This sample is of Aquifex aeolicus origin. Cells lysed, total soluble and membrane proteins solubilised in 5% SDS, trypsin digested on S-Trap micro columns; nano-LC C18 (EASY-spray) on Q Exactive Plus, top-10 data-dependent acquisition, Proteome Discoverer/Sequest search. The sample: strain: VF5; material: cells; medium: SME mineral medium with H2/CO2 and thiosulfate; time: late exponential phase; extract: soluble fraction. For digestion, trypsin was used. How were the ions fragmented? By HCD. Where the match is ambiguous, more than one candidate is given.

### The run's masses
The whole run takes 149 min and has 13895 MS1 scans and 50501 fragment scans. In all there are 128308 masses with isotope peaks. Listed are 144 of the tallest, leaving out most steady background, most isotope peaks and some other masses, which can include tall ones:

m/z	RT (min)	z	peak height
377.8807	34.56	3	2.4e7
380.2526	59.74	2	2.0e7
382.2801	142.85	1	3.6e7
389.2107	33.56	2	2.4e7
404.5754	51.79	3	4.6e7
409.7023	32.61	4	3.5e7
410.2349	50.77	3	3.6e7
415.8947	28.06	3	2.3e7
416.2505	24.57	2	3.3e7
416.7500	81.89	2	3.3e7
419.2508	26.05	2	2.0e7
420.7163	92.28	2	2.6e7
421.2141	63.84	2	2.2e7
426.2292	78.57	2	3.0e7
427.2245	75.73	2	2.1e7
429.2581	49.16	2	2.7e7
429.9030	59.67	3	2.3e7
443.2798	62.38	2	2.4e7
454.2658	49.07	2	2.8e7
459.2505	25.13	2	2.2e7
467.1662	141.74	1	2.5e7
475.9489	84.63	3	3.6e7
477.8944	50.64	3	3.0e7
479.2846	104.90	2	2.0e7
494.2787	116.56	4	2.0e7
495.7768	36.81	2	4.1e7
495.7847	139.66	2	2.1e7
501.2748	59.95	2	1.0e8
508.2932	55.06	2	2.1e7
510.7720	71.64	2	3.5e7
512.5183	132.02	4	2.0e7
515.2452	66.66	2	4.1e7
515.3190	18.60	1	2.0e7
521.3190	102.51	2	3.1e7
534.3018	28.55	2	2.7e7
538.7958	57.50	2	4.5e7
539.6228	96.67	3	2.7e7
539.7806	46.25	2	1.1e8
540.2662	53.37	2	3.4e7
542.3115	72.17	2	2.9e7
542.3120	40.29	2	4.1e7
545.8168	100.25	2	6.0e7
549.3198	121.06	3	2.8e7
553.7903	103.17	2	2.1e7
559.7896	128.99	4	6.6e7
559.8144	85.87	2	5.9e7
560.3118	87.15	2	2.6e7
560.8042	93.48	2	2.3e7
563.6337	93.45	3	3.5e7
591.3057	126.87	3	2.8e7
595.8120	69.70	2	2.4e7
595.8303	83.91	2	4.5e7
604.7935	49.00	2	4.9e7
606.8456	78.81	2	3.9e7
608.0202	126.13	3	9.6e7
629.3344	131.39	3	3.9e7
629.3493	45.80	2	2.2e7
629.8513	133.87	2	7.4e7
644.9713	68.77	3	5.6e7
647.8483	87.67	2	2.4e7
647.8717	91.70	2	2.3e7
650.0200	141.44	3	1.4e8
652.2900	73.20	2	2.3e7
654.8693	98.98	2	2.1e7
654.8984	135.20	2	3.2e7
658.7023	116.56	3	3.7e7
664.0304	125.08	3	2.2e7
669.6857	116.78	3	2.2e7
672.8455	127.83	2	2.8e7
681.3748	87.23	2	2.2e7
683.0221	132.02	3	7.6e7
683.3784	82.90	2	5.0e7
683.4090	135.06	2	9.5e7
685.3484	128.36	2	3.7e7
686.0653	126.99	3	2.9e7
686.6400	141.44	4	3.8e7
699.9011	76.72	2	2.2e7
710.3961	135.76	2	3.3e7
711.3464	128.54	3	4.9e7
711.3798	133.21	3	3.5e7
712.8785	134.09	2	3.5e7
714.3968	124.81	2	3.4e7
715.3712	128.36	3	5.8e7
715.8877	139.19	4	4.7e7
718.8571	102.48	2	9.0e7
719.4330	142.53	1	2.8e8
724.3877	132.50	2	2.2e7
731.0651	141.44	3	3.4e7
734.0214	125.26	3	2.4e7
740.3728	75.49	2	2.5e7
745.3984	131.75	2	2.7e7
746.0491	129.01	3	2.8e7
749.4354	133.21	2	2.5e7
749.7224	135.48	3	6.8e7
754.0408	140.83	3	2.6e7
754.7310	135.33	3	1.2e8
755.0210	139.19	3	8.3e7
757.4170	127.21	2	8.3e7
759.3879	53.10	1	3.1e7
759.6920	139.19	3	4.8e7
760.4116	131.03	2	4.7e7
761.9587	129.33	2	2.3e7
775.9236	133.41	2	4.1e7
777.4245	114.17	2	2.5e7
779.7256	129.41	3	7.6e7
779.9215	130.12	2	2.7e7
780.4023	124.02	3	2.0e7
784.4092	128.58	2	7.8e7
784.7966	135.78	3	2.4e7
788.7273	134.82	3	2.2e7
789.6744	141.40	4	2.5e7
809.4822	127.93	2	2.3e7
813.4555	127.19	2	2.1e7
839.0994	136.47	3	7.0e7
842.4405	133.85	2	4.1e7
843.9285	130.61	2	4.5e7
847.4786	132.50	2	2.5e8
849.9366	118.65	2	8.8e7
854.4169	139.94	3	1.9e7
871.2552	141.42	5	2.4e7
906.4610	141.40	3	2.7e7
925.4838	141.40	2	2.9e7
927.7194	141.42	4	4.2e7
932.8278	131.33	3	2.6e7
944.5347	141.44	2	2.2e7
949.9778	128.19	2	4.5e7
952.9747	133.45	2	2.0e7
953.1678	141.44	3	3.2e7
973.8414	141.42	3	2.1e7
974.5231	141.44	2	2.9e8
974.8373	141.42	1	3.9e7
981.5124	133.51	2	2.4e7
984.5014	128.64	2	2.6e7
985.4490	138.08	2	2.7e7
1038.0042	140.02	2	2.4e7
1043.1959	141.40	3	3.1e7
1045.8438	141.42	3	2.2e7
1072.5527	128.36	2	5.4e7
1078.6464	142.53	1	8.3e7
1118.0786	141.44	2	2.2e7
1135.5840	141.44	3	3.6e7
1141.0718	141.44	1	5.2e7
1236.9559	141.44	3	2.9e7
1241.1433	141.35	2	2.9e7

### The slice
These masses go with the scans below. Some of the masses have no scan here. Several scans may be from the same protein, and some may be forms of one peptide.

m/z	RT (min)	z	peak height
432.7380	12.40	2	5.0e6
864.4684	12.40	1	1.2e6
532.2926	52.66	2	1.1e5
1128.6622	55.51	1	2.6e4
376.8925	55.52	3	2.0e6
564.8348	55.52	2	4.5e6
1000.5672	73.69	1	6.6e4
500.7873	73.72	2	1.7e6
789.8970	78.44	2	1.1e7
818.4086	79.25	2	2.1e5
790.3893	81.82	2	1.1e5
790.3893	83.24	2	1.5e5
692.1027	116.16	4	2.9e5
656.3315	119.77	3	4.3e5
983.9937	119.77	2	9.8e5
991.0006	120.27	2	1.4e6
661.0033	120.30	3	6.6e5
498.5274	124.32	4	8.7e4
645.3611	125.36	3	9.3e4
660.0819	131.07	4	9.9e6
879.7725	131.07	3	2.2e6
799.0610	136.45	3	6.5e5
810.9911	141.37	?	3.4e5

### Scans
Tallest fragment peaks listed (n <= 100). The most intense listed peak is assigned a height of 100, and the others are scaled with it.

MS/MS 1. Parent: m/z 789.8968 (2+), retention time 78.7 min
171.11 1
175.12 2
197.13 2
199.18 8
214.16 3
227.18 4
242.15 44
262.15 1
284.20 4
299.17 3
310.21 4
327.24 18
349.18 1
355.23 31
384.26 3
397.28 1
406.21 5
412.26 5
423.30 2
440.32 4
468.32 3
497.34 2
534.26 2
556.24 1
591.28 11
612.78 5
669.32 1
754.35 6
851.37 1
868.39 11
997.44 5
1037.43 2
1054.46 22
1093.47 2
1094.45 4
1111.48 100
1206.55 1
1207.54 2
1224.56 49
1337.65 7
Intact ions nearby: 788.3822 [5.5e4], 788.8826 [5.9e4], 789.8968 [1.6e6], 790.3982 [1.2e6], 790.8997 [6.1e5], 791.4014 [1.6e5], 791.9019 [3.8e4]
Sequences that fit: {"AGIIIGGENYGQGSSR": "firm"}
Source protein: Aconitate hydratase A (aco, O67656)
Ion assignments:
1111.48	y11
1224.56	y12
242.15	b3
355.23	b4
1054.46	y10
327.24	a4
591.28	y6
868.39	y8
199.18	internal II-28
1337.65	y13
754.35	y7
406.21	y4
612.78	y12^2+
997.44	y9
227.18	internal II
440.32	a5
1094.45	y11-17
284.20	internal GII
214.16	a3
468.32	b5
1207.54	y12-17
534.26	y5
1093.47	y11-18
175.12	y1
1037.43	y10-17
262.15	y2
397.28	internal GIII
349.18	y3
851.37	y8-17
669.32	y13^2+
556.24	y11^2+
1206.55	y12-18
171.11	internal GI

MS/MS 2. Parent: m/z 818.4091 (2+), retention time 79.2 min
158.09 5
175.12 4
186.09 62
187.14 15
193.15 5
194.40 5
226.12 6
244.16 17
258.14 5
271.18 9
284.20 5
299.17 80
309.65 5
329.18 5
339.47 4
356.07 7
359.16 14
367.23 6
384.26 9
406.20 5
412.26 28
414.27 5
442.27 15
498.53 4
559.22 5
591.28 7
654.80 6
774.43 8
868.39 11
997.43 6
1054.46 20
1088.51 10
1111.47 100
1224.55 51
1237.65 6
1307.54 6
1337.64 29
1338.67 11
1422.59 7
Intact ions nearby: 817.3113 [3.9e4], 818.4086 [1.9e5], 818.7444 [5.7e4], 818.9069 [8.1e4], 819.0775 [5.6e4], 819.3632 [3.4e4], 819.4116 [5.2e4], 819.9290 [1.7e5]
Against scan 1, the neutral mass is about 57.02 Da heavier. Recurring here: that scan's y4, y6, y8, y9, y10, y11, y12 and y13. Shifted by that mass: that scan's b3 to 299.17, b4 to 412.26.
Sequences that fit: {"(+57.02)-AGIIIGGENYGQGSSR": "fair"}
Source protein: Aconitate hydratase A (aco, O67656), if the peptide is right
Ion assignments:
1111.47	y11
299.17	b3
186.09	b2
1224.55	y12
1337.64	y13
412.26	b4
1054.46	y10
868.39	y8
384.26	a4
271.18	a3
591.28	y6
997.43	y9
158.09	a2
406.20	y4
284.20	internal GII
175.12	y1

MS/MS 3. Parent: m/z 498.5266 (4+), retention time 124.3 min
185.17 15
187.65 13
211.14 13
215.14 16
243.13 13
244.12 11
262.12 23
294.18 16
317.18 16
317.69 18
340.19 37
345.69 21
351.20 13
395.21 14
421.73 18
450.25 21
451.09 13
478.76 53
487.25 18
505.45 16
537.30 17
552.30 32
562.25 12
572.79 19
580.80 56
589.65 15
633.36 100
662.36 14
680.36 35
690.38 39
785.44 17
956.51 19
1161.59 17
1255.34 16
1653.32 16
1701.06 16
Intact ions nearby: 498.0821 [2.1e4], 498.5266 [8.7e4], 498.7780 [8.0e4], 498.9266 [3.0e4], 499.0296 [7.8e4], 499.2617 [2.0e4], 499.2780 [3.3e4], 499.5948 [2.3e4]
Sequences that fit: {"IHH(+57.02)ANLVNFGVVPLEFK": "speculative", "IH(+57.02)HANLVNFGVVPLEFK": "speculative"}
Source protein: Aconitate hydratase A (aco, O67656), if the peptide is right
Ion assignments under the best match:
633.36	y5
580.80	b10^2+
478.76	b8^2+
340.19	internal PLE
552.30	b9^2+
956.51	b8
487.25	internal PLEF
421.73	b7^2+
317.18	y5^2+
294.18	y2

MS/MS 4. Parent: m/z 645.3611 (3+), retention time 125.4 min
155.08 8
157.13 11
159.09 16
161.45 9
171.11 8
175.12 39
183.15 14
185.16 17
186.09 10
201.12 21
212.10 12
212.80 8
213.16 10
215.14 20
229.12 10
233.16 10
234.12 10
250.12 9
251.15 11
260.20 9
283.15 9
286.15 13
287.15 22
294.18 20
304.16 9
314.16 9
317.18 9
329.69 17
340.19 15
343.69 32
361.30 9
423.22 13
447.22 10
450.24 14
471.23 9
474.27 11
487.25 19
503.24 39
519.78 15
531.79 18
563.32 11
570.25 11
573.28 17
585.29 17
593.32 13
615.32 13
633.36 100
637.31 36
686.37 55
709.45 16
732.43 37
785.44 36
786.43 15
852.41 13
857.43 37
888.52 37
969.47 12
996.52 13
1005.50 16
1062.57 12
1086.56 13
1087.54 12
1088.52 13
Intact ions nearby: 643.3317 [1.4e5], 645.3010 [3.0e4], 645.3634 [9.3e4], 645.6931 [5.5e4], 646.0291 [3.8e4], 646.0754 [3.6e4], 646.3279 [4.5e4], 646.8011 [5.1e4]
Sequences that fit: {"IHHANLVNFGVVPLEFK": "firm"}
Source protein: Aconitate hydratase A (aco, O67656)
Ion assignments:
633.36	y5
686.37	b6
732.43	y6
888.52	y8
785.44	b7
343.69	b6^2+
287.15	b5^2+
294.18	y2
487.25	internal PLEF
573.28	b5
340.19	internal PLE
450.24	b8^2+
423.22	y3
251.15	b2
474.27	internal LVNF
304.16	internal FGV
317.18	y5^2+

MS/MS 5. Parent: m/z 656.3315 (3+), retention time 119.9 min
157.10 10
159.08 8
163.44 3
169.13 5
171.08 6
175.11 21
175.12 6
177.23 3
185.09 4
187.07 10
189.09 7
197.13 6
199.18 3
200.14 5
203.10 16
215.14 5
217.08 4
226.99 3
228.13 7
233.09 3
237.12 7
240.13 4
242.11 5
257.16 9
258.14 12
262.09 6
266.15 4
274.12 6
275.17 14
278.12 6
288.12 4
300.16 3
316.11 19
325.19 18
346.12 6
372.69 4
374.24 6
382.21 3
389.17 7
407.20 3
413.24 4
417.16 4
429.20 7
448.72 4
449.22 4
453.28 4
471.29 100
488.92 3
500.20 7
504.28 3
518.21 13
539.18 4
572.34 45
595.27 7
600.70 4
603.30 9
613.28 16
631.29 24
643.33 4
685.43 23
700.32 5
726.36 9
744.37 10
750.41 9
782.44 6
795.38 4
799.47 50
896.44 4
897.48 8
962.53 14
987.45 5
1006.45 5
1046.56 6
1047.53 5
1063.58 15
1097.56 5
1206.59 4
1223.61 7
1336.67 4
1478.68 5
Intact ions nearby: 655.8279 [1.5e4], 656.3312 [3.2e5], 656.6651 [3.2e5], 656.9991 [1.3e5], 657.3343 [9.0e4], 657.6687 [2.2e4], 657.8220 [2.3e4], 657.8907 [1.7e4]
Sequences that fit: {"TTGEEILC(+57.02)TYNLTPVQK": "firm"}
Source protein: Aconitate hydratase A (aco, O67656)
Ion assignments:
471.29	y4
799.47	y7
572.34	y5
631.29	b6
685.43	y6
175.11	a2
316.11	internal GEE
325.19	internal PVQ
203.10	b2
613.28	b6-18
1063.58	y9
275.17	y2
962.53	y8
518.21	b5
258.14	y2-17
744.37	b7
187.07	internal GE
726.36	b7-18
257.16	y2-18
603.30	y10-18^2+
159.08	internal TG
389.17	b4
1223.61	y10
228.13	internal NL
500.20	b5-18
429.20	internal GEEI
278.12	internal YN
782.44	y7-17
262.09	internal C(+57.02)T
274.12	internal LC(+57.02)
197.13	internal PV
374.24	y3
169.13	internal PV-28
242.11	b3-18
215.14	internal LT
200.14	internal NL-28
1478.68	b13-18
987.45	b9-18
1206.59	y10-17
185.09	b2-18
453.28	y4-18
288.12	internal TGE
Likely co-fragmented peptide: SEEAFGLEYLR (2+), giving y1 175.12, b2 217.08, b3 346.12, b4 417.16, y6 750.41, y7 897.48, y9 1097.56

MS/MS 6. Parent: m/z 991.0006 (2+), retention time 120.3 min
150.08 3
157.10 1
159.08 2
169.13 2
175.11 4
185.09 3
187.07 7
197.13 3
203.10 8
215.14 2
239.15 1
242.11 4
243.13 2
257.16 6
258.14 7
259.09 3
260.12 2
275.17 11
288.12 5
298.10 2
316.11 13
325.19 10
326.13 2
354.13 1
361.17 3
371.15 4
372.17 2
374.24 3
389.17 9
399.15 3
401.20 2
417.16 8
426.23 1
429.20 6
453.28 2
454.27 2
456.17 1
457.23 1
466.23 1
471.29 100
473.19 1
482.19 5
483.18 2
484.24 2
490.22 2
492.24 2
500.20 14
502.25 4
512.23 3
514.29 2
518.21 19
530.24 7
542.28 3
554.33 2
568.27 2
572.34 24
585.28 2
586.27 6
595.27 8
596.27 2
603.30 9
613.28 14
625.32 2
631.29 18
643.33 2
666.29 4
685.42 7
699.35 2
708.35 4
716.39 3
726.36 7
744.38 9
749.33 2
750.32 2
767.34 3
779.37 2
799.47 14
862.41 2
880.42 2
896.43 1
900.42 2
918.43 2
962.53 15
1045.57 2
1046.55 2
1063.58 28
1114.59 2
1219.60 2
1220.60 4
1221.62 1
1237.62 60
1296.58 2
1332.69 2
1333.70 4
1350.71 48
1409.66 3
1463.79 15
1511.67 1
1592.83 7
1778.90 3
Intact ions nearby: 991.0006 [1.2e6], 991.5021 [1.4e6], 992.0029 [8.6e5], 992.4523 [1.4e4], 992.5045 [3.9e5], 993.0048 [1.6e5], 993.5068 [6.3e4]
Relative to scan 5, this peptide measures about 14.01 Da heavier. Shared peaks include that scan's y2, y3, y4, y5, y6, y7, y8 and y9. Moved by the same mass: that scan's y10 to 1237.62.
Sequences that fit: {"TTGEEILC(+71.04)TYNLTPVQK": "good"}
Source protein: Aconitate hydratase A (aco, O67656)
Ion assignments:
471.29	y4
1237.62	y10
1350.71	y11
1063.58	y9
572.34	y5
518.21	b5
631.29	b6
1463.79	y12
962.53	y8
613.28	b6-18
500.20	b5-18
799.47	y7
316.11	internal GEE
275.17	y2
325.19	internal PVQ
389.17	b4
603.30	a6
744.38	b7
417.16	internal TGEE
203.10	b2
726.36	b7-18
187.07	internal GE
258.14	y2-17
685.42	y6
1592.83	y13
257.16	y2-18
429.20	internal GEEI
288.12	internal TGE
1220.60	y10-17
175.11	a2
371.15	b4-18
242.11	b3-18
1333.70	y11-18 isotope
259.09	internal EE
374.24	y3
361.17	a4
1778.90	y15
185.09	b2-18
197.13	internal PV
1409.66	b12
1219.60	y10-18
1332.69	y11-18
159.08	internal TG
454.27	y4-17
260.12	b3
243.13	internal EI
918.43	b8
490.22	a5
554.33	y5-18
453.28	y4-18
169.13	internal PV-28
372.17	internal EEI
1296.58	b11
215.14	internal LT
492.24	internal TYNL
1046.55	y9-17
1045.57	y9-18
900.42	b8-18
298.10	internal GEE-18
426.23	internal NLTP

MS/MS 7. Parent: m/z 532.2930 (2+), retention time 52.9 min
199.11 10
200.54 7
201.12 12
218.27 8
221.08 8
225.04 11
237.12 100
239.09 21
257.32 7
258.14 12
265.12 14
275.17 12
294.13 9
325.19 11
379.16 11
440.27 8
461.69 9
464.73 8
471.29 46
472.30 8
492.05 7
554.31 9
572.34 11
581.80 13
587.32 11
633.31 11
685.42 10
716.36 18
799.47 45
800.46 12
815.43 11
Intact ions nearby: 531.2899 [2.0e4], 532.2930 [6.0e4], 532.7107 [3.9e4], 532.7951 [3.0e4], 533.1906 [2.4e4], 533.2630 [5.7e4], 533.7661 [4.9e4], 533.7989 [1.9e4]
Relative to scan 5, the neutral mass is about 903.40 Da lighter. Shared peaks include scan 5's y2, y4, y5, y6 and y7.
Sequences that fit: {"TYNLTPVQK": "firm"}
Source protein: Aconitate hydratase A (aco, O67656)
Ion assignments:
237.12	a2
471.29	y4
799.47	y7
265.12	b2
275.17	y2
258.14	y2-17
325.19	internal PVQ
379.16	b3
572.34	y5
199.11	internal TP
685.42	y6

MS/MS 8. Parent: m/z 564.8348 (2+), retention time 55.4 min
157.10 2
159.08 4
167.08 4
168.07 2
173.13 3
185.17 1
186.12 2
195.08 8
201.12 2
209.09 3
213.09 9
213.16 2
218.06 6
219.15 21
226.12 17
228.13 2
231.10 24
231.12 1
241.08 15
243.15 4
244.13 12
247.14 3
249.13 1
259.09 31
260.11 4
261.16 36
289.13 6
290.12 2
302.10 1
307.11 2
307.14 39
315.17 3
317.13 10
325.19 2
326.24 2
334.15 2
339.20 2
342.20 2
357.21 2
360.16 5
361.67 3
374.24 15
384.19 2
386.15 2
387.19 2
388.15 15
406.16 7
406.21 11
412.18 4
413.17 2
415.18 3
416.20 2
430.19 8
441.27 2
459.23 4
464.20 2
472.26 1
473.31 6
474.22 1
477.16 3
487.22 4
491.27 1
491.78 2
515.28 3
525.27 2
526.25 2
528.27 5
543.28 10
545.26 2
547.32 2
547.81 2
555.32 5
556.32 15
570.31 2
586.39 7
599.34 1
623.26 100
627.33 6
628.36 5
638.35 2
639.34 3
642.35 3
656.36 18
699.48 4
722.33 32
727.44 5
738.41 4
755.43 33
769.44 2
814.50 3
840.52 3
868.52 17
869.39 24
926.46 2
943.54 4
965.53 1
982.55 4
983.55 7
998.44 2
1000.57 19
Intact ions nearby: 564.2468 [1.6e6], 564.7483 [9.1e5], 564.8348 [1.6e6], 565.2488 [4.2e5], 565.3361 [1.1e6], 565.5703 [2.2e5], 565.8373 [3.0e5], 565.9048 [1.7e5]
Sequences that fit: {"KGEDILVINK": "firm"}
Source protein: Aconitate hydratase A (aco, O67656)
Ion assignments:
261.16	y2
755.43	b7
1000.57	y9
656.36	b6
868.52	b8
374.24	y3
556.32	p-17^2+
244.13	y2-17
543.28	b5
430.19	b4
983.55	y9-17
586.39	y5
473.31	y4
628.36	a6
727.44	a7
943.54	y8
738.41	b7-17
982.55	b9
243.15	y2-18
699.48	y6
412.18	b4-18
639.34	b6-17
814.50	y7
415.18	internal GEDI
315.17	b3
515.28	a5
840.52	a8
526.25	b5-17
357.21	y3-17
186.12	b2
413.17	b4-17
342.20	internal DIL
326.24	internal ILV
441.27	internal DILV
491.78	b9^2+
525.27	b5-18
638.35	b6-18
965.53	b9-17
302.10	internal GED
Likely co-fragmented peptide: EEFVGC(+57.02)VC(+57.02)K (2+), giving b2 259.09, y2 307.14, b3 406.16, y3 406.21, y5 623.26, y6 722.33, y8 998.44

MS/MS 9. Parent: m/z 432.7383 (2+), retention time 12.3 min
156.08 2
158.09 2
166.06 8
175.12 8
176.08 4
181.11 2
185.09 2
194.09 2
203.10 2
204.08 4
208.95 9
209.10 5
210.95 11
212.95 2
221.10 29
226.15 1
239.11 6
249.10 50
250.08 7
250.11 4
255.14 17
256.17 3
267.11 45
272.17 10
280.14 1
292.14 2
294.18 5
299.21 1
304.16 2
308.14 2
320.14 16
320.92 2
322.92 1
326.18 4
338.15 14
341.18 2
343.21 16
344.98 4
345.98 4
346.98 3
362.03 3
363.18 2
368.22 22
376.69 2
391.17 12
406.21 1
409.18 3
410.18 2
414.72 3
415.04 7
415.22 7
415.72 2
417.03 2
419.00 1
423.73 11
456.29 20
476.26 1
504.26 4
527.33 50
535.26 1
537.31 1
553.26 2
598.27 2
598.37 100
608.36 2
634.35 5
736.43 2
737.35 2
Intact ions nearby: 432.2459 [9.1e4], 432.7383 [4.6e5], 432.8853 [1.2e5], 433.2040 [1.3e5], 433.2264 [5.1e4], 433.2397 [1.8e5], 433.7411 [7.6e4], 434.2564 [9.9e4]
Sequences that fit: {"EHAALAPR": "firm"}
Source protein: Aconitate hydratase A (aco, O67656)
Ion assignments:
598.37	y6
527.33	y5
249.10	b2-18
267.11	b2
368.22	y7^2+
456.29	y4
255.14	y2-17
320.14	b3-18
343.21	y3
338.15	b3
391.17	b4-18
423.73	p-18^2+
272.17	y2
175.12	y1
239.11	a2
209.10	internal HA
504.26	b5-18
326.18	y3-17
409.18	b4
256.17	internal AAL
181.11	internal HA-28
158.09	y1-17
280.14	internal HAA

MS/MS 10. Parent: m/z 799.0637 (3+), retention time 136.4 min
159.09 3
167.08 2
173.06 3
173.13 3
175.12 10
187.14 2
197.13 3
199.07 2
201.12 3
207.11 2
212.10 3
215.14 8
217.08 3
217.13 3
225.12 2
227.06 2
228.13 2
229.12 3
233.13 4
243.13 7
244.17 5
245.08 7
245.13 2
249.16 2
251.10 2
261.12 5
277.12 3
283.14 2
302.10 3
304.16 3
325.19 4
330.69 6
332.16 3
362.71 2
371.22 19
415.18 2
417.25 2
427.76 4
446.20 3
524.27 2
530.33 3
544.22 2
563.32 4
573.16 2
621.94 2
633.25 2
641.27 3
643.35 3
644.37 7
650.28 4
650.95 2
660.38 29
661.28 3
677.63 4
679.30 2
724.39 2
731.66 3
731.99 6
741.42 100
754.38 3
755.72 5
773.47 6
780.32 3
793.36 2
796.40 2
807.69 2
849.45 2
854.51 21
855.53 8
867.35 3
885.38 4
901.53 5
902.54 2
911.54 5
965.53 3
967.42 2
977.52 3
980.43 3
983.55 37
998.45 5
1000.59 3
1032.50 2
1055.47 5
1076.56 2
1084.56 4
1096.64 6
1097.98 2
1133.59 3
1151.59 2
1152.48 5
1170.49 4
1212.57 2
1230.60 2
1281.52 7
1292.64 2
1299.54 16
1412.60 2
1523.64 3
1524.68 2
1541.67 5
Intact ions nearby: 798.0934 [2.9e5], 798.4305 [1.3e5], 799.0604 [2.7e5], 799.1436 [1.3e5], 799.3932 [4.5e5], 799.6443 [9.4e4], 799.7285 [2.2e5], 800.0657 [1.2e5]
Sequences that fit: {"EDYDKFSLGDEIEIPNLIER": "firm"}
Source protein: Aconitate hydratase A (aco, O67656)
Ion assignments:
741.42	y6
983.55	y8
854.51	y7
371.22	y6^2+
1299.54	b11
175.12	y1
215.14	internal EI-28
245.08	b2
243.13	internal EI
1281.52	b11-18
644.37	y5
1096.64	y9
1541.67	b13
998.45	b8
1152.48	b10-18
1055.47	b9
325.19	internal IPN
650.28	b11^2+
1170.49	b10
427.76	y7^2+
780.32	b6-18
201.12	internal SL
530.33	y4
304.16	y2
965.53	y8-18
1523.64	b13-18
217.08	a2
302.10	internal GDE
980.43	b8-18
212.10	internal PN
867.35	b7-18
173.13	internal SL-28
641.27	b11-18^2+
173.06	internal GD
1412.60	b12
724.39	y6-17
633.25	b5-18
228.13	internal NL
415.18	internal LGDE
227.06	b2-18
417.25	y3
225.12	internal EI-18
362.71	y6-17^2+

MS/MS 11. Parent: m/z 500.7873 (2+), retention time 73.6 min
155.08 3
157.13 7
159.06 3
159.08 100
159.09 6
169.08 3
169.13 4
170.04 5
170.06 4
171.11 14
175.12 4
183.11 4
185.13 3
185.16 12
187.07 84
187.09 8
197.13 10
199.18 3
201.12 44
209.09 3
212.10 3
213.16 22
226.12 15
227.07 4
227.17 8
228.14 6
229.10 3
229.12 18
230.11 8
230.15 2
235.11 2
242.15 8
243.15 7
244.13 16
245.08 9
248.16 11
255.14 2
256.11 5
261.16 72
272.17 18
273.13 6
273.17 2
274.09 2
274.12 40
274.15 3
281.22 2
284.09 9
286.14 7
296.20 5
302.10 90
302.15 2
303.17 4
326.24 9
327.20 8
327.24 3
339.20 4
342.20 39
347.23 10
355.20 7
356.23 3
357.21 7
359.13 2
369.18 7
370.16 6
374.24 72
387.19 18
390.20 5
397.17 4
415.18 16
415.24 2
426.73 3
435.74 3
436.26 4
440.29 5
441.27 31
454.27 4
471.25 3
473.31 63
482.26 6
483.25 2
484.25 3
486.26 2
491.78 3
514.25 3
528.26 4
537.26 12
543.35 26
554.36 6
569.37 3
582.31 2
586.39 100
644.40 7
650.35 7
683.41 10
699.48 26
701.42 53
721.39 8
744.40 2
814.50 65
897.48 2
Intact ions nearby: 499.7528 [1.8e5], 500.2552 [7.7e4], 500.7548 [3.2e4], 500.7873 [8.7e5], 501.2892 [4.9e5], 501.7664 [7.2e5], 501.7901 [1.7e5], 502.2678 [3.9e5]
Against scan 8, this peptide measures about 128.09 Da lighter. Shared peaks include that scan's y2, y3, y4, y5, y6 and y7. Shifted by that mass: that scan's b3 to 187.07 (b2 here), b4 to 302.10 (b3 here), b5 to 415.18 (b4 here), b6 to 528.26 (b5 here).
Sequences that fit: {"GEDILVINK": "firm"}
Source protein: Aconitate hydratase A (aco, O67656)
Ion assignments:
159.08	a2
586.39	y5
302.10	b3
187.07	b2
261.16	y2
374.24	y3
814.50	y7
473.31	y4
201.12	internal DI-28
342.20	internal DIL
441.27	internal DILV
699.48	y6
213.16	internal LV
387.19	a4
229.12	internal DI
415.18	b4
244.13	y2-17
185.16	internal LV-28
326.24	internal ILV
245.08	internal ED
284.09	b3-18
227.17	internal IL
327.20	internal VIN
357.21	y3-17
243.15	y2-18
228.14	internal IN
440.29	internal LVIN
528.26	b5
397.17	b4-18
227.07	internal ED-18
199.18	internal IL-28
569.37	y5-17
471.25	internal EDIL
491.78	p-18^2+
356.23	y3-18

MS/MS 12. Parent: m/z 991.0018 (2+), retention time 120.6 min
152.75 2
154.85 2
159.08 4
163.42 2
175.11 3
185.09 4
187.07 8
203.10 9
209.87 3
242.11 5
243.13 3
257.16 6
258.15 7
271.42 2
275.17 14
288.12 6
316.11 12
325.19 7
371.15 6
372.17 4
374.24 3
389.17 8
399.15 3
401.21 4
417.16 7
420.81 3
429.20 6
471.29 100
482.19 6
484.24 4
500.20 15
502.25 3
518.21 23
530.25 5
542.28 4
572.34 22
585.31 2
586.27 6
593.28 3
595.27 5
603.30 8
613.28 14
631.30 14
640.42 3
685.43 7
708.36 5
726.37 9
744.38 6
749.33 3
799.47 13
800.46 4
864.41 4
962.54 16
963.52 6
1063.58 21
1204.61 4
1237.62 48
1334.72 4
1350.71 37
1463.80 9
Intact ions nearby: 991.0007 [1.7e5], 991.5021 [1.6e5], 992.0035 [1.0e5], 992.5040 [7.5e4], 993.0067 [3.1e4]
The same precursor as scan 6 and at about the same time. Shared peaks include that scan's y5, y6, y7, y8, y9, y10, y11 and y12.
Sequences that fit: {"TTGEEILC(+71.04)TYNLTPVQK": "good"}
Source protein: Aconitate hydratase A (aco, O67656)
Ion assignments:
471.29	y4
1237.62	y10
1350.71	y11
518.21	b5
572.34	y5
1063.58	y9
962.54	y8
500.20	b5-18
613.28	b6-18
275.17	y2
631.30	b6
799.47	y7
316.11	internal GEE
1463.80	y12
726.37	b7-18
203.10	b2
603.30	a6
187.07	internal GE
389.17	b4
685.43	y6
258.15	y2-17
417.16	internal TGEE
325.19	internal PVQ
429.20	internal GEEI
257.16	y2-18
744.38	b7
288.12	internal TGE
371.15	b4-18
242.11	b3-18
185.09	b2-18
159.08	internal TG
374.24	y3
243.13	internal EI
175.11	a2

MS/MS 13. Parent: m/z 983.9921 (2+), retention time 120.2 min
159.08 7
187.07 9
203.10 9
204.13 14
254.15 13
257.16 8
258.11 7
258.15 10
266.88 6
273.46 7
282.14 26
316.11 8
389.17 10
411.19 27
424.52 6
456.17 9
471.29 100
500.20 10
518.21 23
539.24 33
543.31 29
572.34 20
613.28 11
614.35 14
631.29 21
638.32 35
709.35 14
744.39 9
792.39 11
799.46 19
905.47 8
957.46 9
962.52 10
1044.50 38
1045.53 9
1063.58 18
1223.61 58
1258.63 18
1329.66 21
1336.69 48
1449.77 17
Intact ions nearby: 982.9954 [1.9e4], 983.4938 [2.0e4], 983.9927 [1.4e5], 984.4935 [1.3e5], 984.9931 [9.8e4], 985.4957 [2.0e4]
The same neutral mass as scan 5, at another charge and at about the same time. The peaks in common include scan 5's b5, b6, y4, y5, y7, y8, y9 and y10.
Sequences that fit: {"TTGEEILC(+57.02)TYNLTPVQK": "firm"}
Source protein: Aconitate hydratase A (aco, O67656)
Ion assignments:
471.29	y4
1223.61	y10
1336.69	y11
518.21	b5
631.29	b6
572.34	y5
799.46	y7
1063.58	y9
1449.77	y12
613.28	b6-18
258.15	y2-17
389.17	b4
500.20	b5-18
962.52	y8
187.07	internal GE
203.10	b2
316.11	internal GEE
257.16	y2-18
159.08	internal TG

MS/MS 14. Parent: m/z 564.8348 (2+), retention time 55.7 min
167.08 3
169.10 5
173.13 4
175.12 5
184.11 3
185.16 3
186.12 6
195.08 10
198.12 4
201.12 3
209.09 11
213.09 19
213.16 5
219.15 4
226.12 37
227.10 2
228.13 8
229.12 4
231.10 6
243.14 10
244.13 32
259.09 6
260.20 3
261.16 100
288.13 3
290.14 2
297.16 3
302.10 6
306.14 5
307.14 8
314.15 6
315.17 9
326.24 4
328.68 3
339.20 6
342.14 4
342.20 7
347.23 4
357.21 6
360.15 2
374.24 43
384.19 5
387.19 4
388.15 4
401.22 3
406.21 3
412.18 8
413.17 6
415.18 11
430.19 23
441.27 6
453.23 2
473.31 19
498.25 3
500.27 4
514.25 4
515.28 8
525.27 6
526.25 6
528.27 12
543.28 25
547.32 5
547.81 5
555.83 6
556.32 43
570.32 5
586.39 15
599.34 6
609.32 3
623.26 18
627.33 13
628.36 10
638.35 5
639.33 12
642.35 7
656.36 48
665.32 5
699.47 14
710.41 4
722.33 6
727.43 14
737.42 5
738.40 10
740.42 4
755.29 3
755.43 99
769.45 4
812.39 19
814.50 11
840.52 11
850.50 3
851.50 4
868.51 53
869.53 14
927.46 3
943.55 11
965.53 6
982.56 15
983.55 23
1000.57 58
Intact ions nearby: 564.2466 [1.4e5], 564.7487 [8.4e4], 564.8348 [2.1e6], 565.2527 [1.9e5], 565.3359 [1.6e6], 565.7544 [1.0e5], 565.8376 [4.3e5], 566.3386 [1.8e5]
Same precursor as scan 8 and at about the same time. Shared peaks include scan 8's y2, y3, y4, y5, y6, y7, y8 and y9.
Sequences that fit: {"KGEDILVINK": "firm"}
Source protein: Aconitate hydratase A (aco, O67656)
Ion assignments:
261.16	y2
755.43	b7
1000.57	y9
868.51	b8
656.36	b6
556.32	p-17^2+
374.24	y3
244.13	y2-17
543.28	b5
430.19	b4
983.55	y9-17
473.31	y4
586.39	y5
982.56	b9
727.43	a7
699.47	y6
639.33	b6-17
943.55	y8
814.50	y7
415.18	internal GEDI
840.52	a8
628.36	a6
738.40	b7-17
243.14	y2-18
315.17	b3
412.18	b4-18
515.28	a5
228.13	internal IN
342.20	internal DIL
441.27	internal DILV
413.17	b4-17
525.27	b5-18
555.83	p-18^2+
302.10	internal GED
186.12	b2
965.53	b9-17
357.21	y3-17
526.25	b5-17
213.16	internal LV
638.35	b6-18
737.42	b7-18
169.10	b2-17
326.24	internal ILV
229.12	internal DI
185.16	internal LV-28
201.12	internal DI-28
297.16	b3-18
850.50	b8-18
328.68	b6^2+

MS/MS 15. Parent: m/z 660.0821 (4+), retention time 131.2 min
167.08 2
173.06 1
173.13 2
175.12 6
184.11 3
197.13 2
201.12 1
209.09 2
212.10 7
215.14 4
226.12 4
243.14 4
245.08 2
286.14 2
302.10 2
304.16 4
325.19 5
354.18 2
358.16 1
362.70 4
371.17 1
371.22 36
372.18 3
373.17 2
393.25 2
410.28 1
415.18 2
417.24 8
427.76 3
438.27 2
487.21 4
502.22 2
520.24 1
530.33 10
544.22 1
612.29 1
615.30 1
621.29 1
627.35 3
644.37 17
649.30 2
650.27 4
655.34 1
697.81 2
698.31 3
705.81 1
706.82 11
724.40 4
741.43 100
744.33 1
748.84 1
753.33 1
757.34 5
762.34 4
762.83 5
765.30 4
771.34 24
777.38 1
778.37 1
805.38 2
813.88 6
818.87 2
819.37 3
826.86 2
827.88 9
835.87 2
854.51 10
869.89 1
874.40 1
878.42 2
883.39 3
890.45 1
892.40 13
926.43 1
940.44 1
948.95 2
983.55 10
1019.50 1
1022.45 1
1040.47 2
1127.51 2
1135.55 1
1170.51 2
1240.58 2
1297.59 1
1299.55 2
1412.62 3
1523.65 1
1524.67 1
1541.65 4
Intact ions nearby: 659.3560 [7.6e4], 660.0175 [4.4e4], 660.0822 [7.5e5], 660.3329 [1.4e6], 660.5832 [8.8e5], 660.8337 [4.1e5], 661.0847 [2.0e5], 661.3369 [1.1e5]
Against scan 10, this peptide measures about 242.13 Da heavier. Shared peaks include that scan's y3, y4, y5, y6, y6^2+, y7, y7^2+ and y8. Shifted by that mass, divided by the ion's charge: scan 10's b2 to 487.21 (b4 here), b8 to 1240.58 (b10 here), b9 to 1297.59 (b11 here), b10 to 1412.62 (b12 here), b11^2+ to 771.34 (b13^2+ here).
Sequences that fit: {"NKEDYDKFSLGDEIEIPNLIER": "firm"}
Source protein: Aconitate hydratase A (aco, O67656)
Ion assignments:
741.43	y6
371.22	y6^2+
771.34	b13^2+
644.37	y5
892.40	b15^2+
706.82	b12^2+
854.51	y7
530.33	y4
983.55	y8
827.88	b14^2+
417.24	y3
212.10	internal PN
175.12	y1
325.19	internal IPN
762.83	b13-17^2+
304.16	y2
362.70	y6-17^2+
765.30	b6
226.12	b2-17
724.40	y6-17
762.34	b13-18^2+
487.21	b4
650.27	b5
819.37	b14-17^2+
883.39	b15-18^2+
427.76	y7^2+
698.31	b12-17^2+
184.11	internal PN-28
372.18	internal EIE
1412.62	b12
627.35	y5-17
302.10	internal GDE
649.30	b11^2+
1040.47	b8
415.18	internal LGDE
818.87	b14-18^2+
1240.58	b10
245.08	internal ED
373.17	internal KED
1127.51	b9
173.13	internal SL-28
697.81	b12-18^2+
948.95	b16^2+
354.18	b3-18
438.27	internal IPNL
286.14	internal LGD
940.44	b16-17^2+
173.06	internal GD
1297.59	b11
1022.45	b8-18
201.12	internal SL
358.16	internal DEI

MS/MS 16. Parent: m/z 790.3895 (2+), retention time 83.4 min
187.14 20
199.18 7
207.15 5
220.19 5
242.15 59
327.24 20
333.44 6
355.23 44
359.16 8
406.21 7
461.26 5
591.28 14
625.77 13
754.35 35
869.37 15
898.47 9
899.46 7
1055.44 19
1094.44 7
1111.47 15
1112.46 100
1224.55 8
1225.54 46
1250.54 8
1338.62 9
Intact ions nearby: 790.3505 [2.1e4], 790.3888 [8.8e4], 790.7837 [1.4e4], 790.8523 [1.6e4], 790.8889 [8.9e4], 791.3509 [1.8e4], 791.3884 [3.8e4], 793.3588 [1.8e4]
Relative to scan 1, this peptide measures about 0.99 Da heavier. Recurring here: scan 1's b3, b4, y4, y6 and y7. Moved by the same mass: that scan's y8 to 869.37, y10 to 1055.44, y11 to 1112.46, y12 to 1225.54, y13 to 1338.62.
Sequences that fit: {"AGIIIGGEN(+0.98)YGQGSSR": "firm"}
Source protein: Aconitate hydratase A (aco, O67656)
Ion assignments:
1112.46	y11
242.15	b3
1225.54	y12
355.23	b4
754.35	y7
327.24	a4
1055.44	y10
869.37	y8
591.28	y6
1338.62	y13
406.21	y4

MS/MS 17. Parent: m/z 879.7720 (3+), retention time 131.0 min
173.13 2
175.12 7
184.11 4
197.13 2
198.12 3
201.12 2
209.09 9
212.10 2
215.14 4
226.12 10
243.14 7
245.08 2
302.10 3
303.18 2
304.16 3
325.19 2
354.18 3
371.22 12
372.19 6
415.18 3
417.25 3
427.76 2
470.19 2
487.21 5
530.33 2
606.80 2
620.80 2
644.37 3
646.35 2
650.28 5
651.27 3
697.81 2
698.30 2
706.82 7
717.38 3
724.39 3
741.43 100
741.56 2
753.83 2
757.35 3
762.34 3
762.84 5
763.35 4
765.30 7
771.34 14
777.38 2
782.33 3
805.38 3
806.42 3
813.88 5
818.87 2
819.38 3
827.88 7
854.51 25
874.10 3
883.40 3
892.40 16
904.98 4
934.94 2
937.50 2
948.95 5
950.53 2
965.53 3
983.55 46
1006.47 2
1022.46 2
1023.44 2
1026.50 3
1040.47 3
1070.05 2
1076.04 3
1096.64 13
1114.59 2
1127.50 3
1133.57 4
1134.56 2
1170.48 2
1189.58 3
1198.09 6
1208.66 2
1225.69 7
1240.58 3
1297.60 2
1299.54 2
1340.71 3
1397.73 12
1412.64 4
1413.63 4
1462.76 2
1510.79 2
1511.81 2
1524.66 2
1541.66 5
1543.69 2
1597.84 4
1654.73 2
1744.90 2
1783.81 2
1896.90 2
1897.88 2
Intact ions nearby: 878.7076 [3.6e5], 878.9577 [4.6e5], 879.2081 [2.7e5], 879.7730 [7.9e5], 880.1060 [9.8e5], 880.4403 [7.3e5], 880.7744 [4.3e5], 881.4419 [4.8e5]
Same neutral mass as scan 15, at another charge and at about the same time. Recurring here: that scan's y3, y4, y5, y6, y6^2+, y7, y7^2+ and y8.
Sequences that fit: {"NKEDYDKFSLGDEIEIPNLIER": "firm"}
Source protein: Aconitate hydratase A (aco, O67656)
Ion assignments:
741.43	y6
983.55	y8
854.51	y7
892.40	b15^2+
771.34	b13^2+
1096.64	y9
1397.73	y12
371.22	y6^2+
226.12	b2-17
706.82	b12^2+
827.88	b14^2+
765.30	b6
243.14	b2
1225.69	y10
175.12	y1
372.19	b3
1198.09	y20^2+
1541.66	b13
650.28	b5
487.21	b4
762.84	b13-17^2+
948.95	b16^2+
1412.64	b12
184.11	internal PN-28
1597.84	y14
1133.57	y19^2+
1340.71	y11
1189.58	y20-17^2+
1127.50	b9
874.10	p-17^3+
644.37	y5
302.10	internal GDE
354.18	b3-18
415.18	internal LGDE
417.25	y3
883.40	b15-18^2+
1076.04	y18^2+
724.39	y6-17
965.53	y8-18
1240.58	b10
1040.47	b8
304.16	y2
762.34	b13-18^2+
1524.66	b13-17
427.76	y7^2+
325.19	internal IPN
530.33	y4
1297.60	b11
1744.90	y15
1022.46	b8-18
212.10	internal PN
470.19	b4-17
173.13	internal SL-28
1783.81	b15
1023.44	b8-17
620.80	b10^2+
1208.66	y10-17
698.30	b12-17^2+
1896.90	b16
245.08	internal ED
201.12	internal SL
697.81	b12-18^2+

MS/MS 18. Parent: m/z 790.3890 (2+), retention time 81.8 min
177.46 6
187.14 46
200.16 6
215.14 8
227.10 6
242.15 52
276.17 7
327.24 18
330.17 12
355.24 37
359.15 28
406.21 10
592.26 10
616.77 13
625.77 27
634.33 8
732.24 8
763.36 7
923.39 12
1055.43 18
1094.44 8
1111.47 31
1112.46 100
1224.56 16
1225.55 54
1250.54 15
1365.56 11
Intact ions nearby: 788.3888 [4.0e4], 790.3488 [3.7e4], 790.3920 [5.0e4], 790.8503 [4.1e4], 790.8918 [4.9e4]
The same precursor as scan 16, but 2 min earlier. A modification may sit on another residue here, which would move the fragments between the two sites. Recurring here: scan 16's b3, b4, y4, y10, y11 and y12.
Sequences that fit: {"AGIIIGGENYGQ(+0.98)GSSR": "tentative", "AGIIIGGEN(+0.98)YGQGSSR": "speculative"}
Source protein: Aconitate hydratase A (aco, O67656)
Ion assignments under the best match:
1112.46	y11
1225.55	y12
242.15	b3
355.24	b4
1055.43	y10
327.24	a4
592.26	y6
406.21	y4
1094.44	y11-18

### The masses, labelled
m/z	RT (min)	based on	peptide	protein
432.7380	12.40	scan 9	EHAALAPR	aco
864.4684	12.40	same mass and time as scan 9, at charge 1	EHAALAPR	aco
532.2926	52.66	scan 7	TYNLTPVQK	aco
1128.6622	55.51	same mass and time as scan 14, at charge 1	KGEDILVINK	aco
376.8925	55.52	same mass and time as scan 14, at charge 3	KGEDILVINK	aco
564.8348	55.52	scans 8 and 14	KGEDILVINK	aco
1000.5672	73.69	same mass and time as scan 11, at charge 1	GEDILVINK	aco
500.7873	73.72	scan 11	GEDILVINK	aco
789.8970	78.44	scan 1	AGIIIGGENYGQGSSR	aco
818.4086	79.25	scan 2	(+57.02)-AGIIIGGENYGQGSSR (uncertain)	aco, if the peptide is right
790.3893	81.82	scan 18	AGIIIGGENYGQ(+0.98)GSSR (site uncertain)	aco
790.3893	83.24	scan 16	AGIIIGGEN(+0.98)YGQGSSR	aco
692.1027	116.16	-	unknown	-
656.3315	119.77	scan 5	TTGEEILC(+57.02)TYNLTPVQK	aco
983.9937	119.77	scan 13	TTGEEILC(+57.02)TYNLTPVQK	aco
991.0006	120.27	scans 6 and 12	TTGEEILC(+71.04)TYNLTPVQK	aco
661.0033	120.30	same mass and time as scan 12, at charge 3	TTGEEILC(+71.04)TYNLTPVQK	aco
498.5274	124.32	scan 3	IHH(+57.02)ANLVNFGVVPLEFK (only a guess)	aco, if the peptide is right
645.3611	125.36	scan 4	IHHANLVNFGVVPLEFK	aco
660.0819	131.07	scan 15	NKEDYDKFSLGDEIEIPNLIER	aco
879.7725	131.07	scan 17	NKEDYDKFSLGDEIEIPNLIER	aco
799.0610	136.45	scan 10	EDYDKFSLGDEIEIPNLIER	aco
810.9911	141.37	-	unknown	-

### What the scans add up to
- Scans 1, 4, 5, 6, 7, 8, 9, 10, 11, 12, 13, 14, 15, 16, 17 and 18: 9 peptides of Aconitate hydratase A (aco, O67656). These scans cover residues 532-555, 570-608 and 611-637 of its 659 residues. Scans 2 and 3 may belong here too.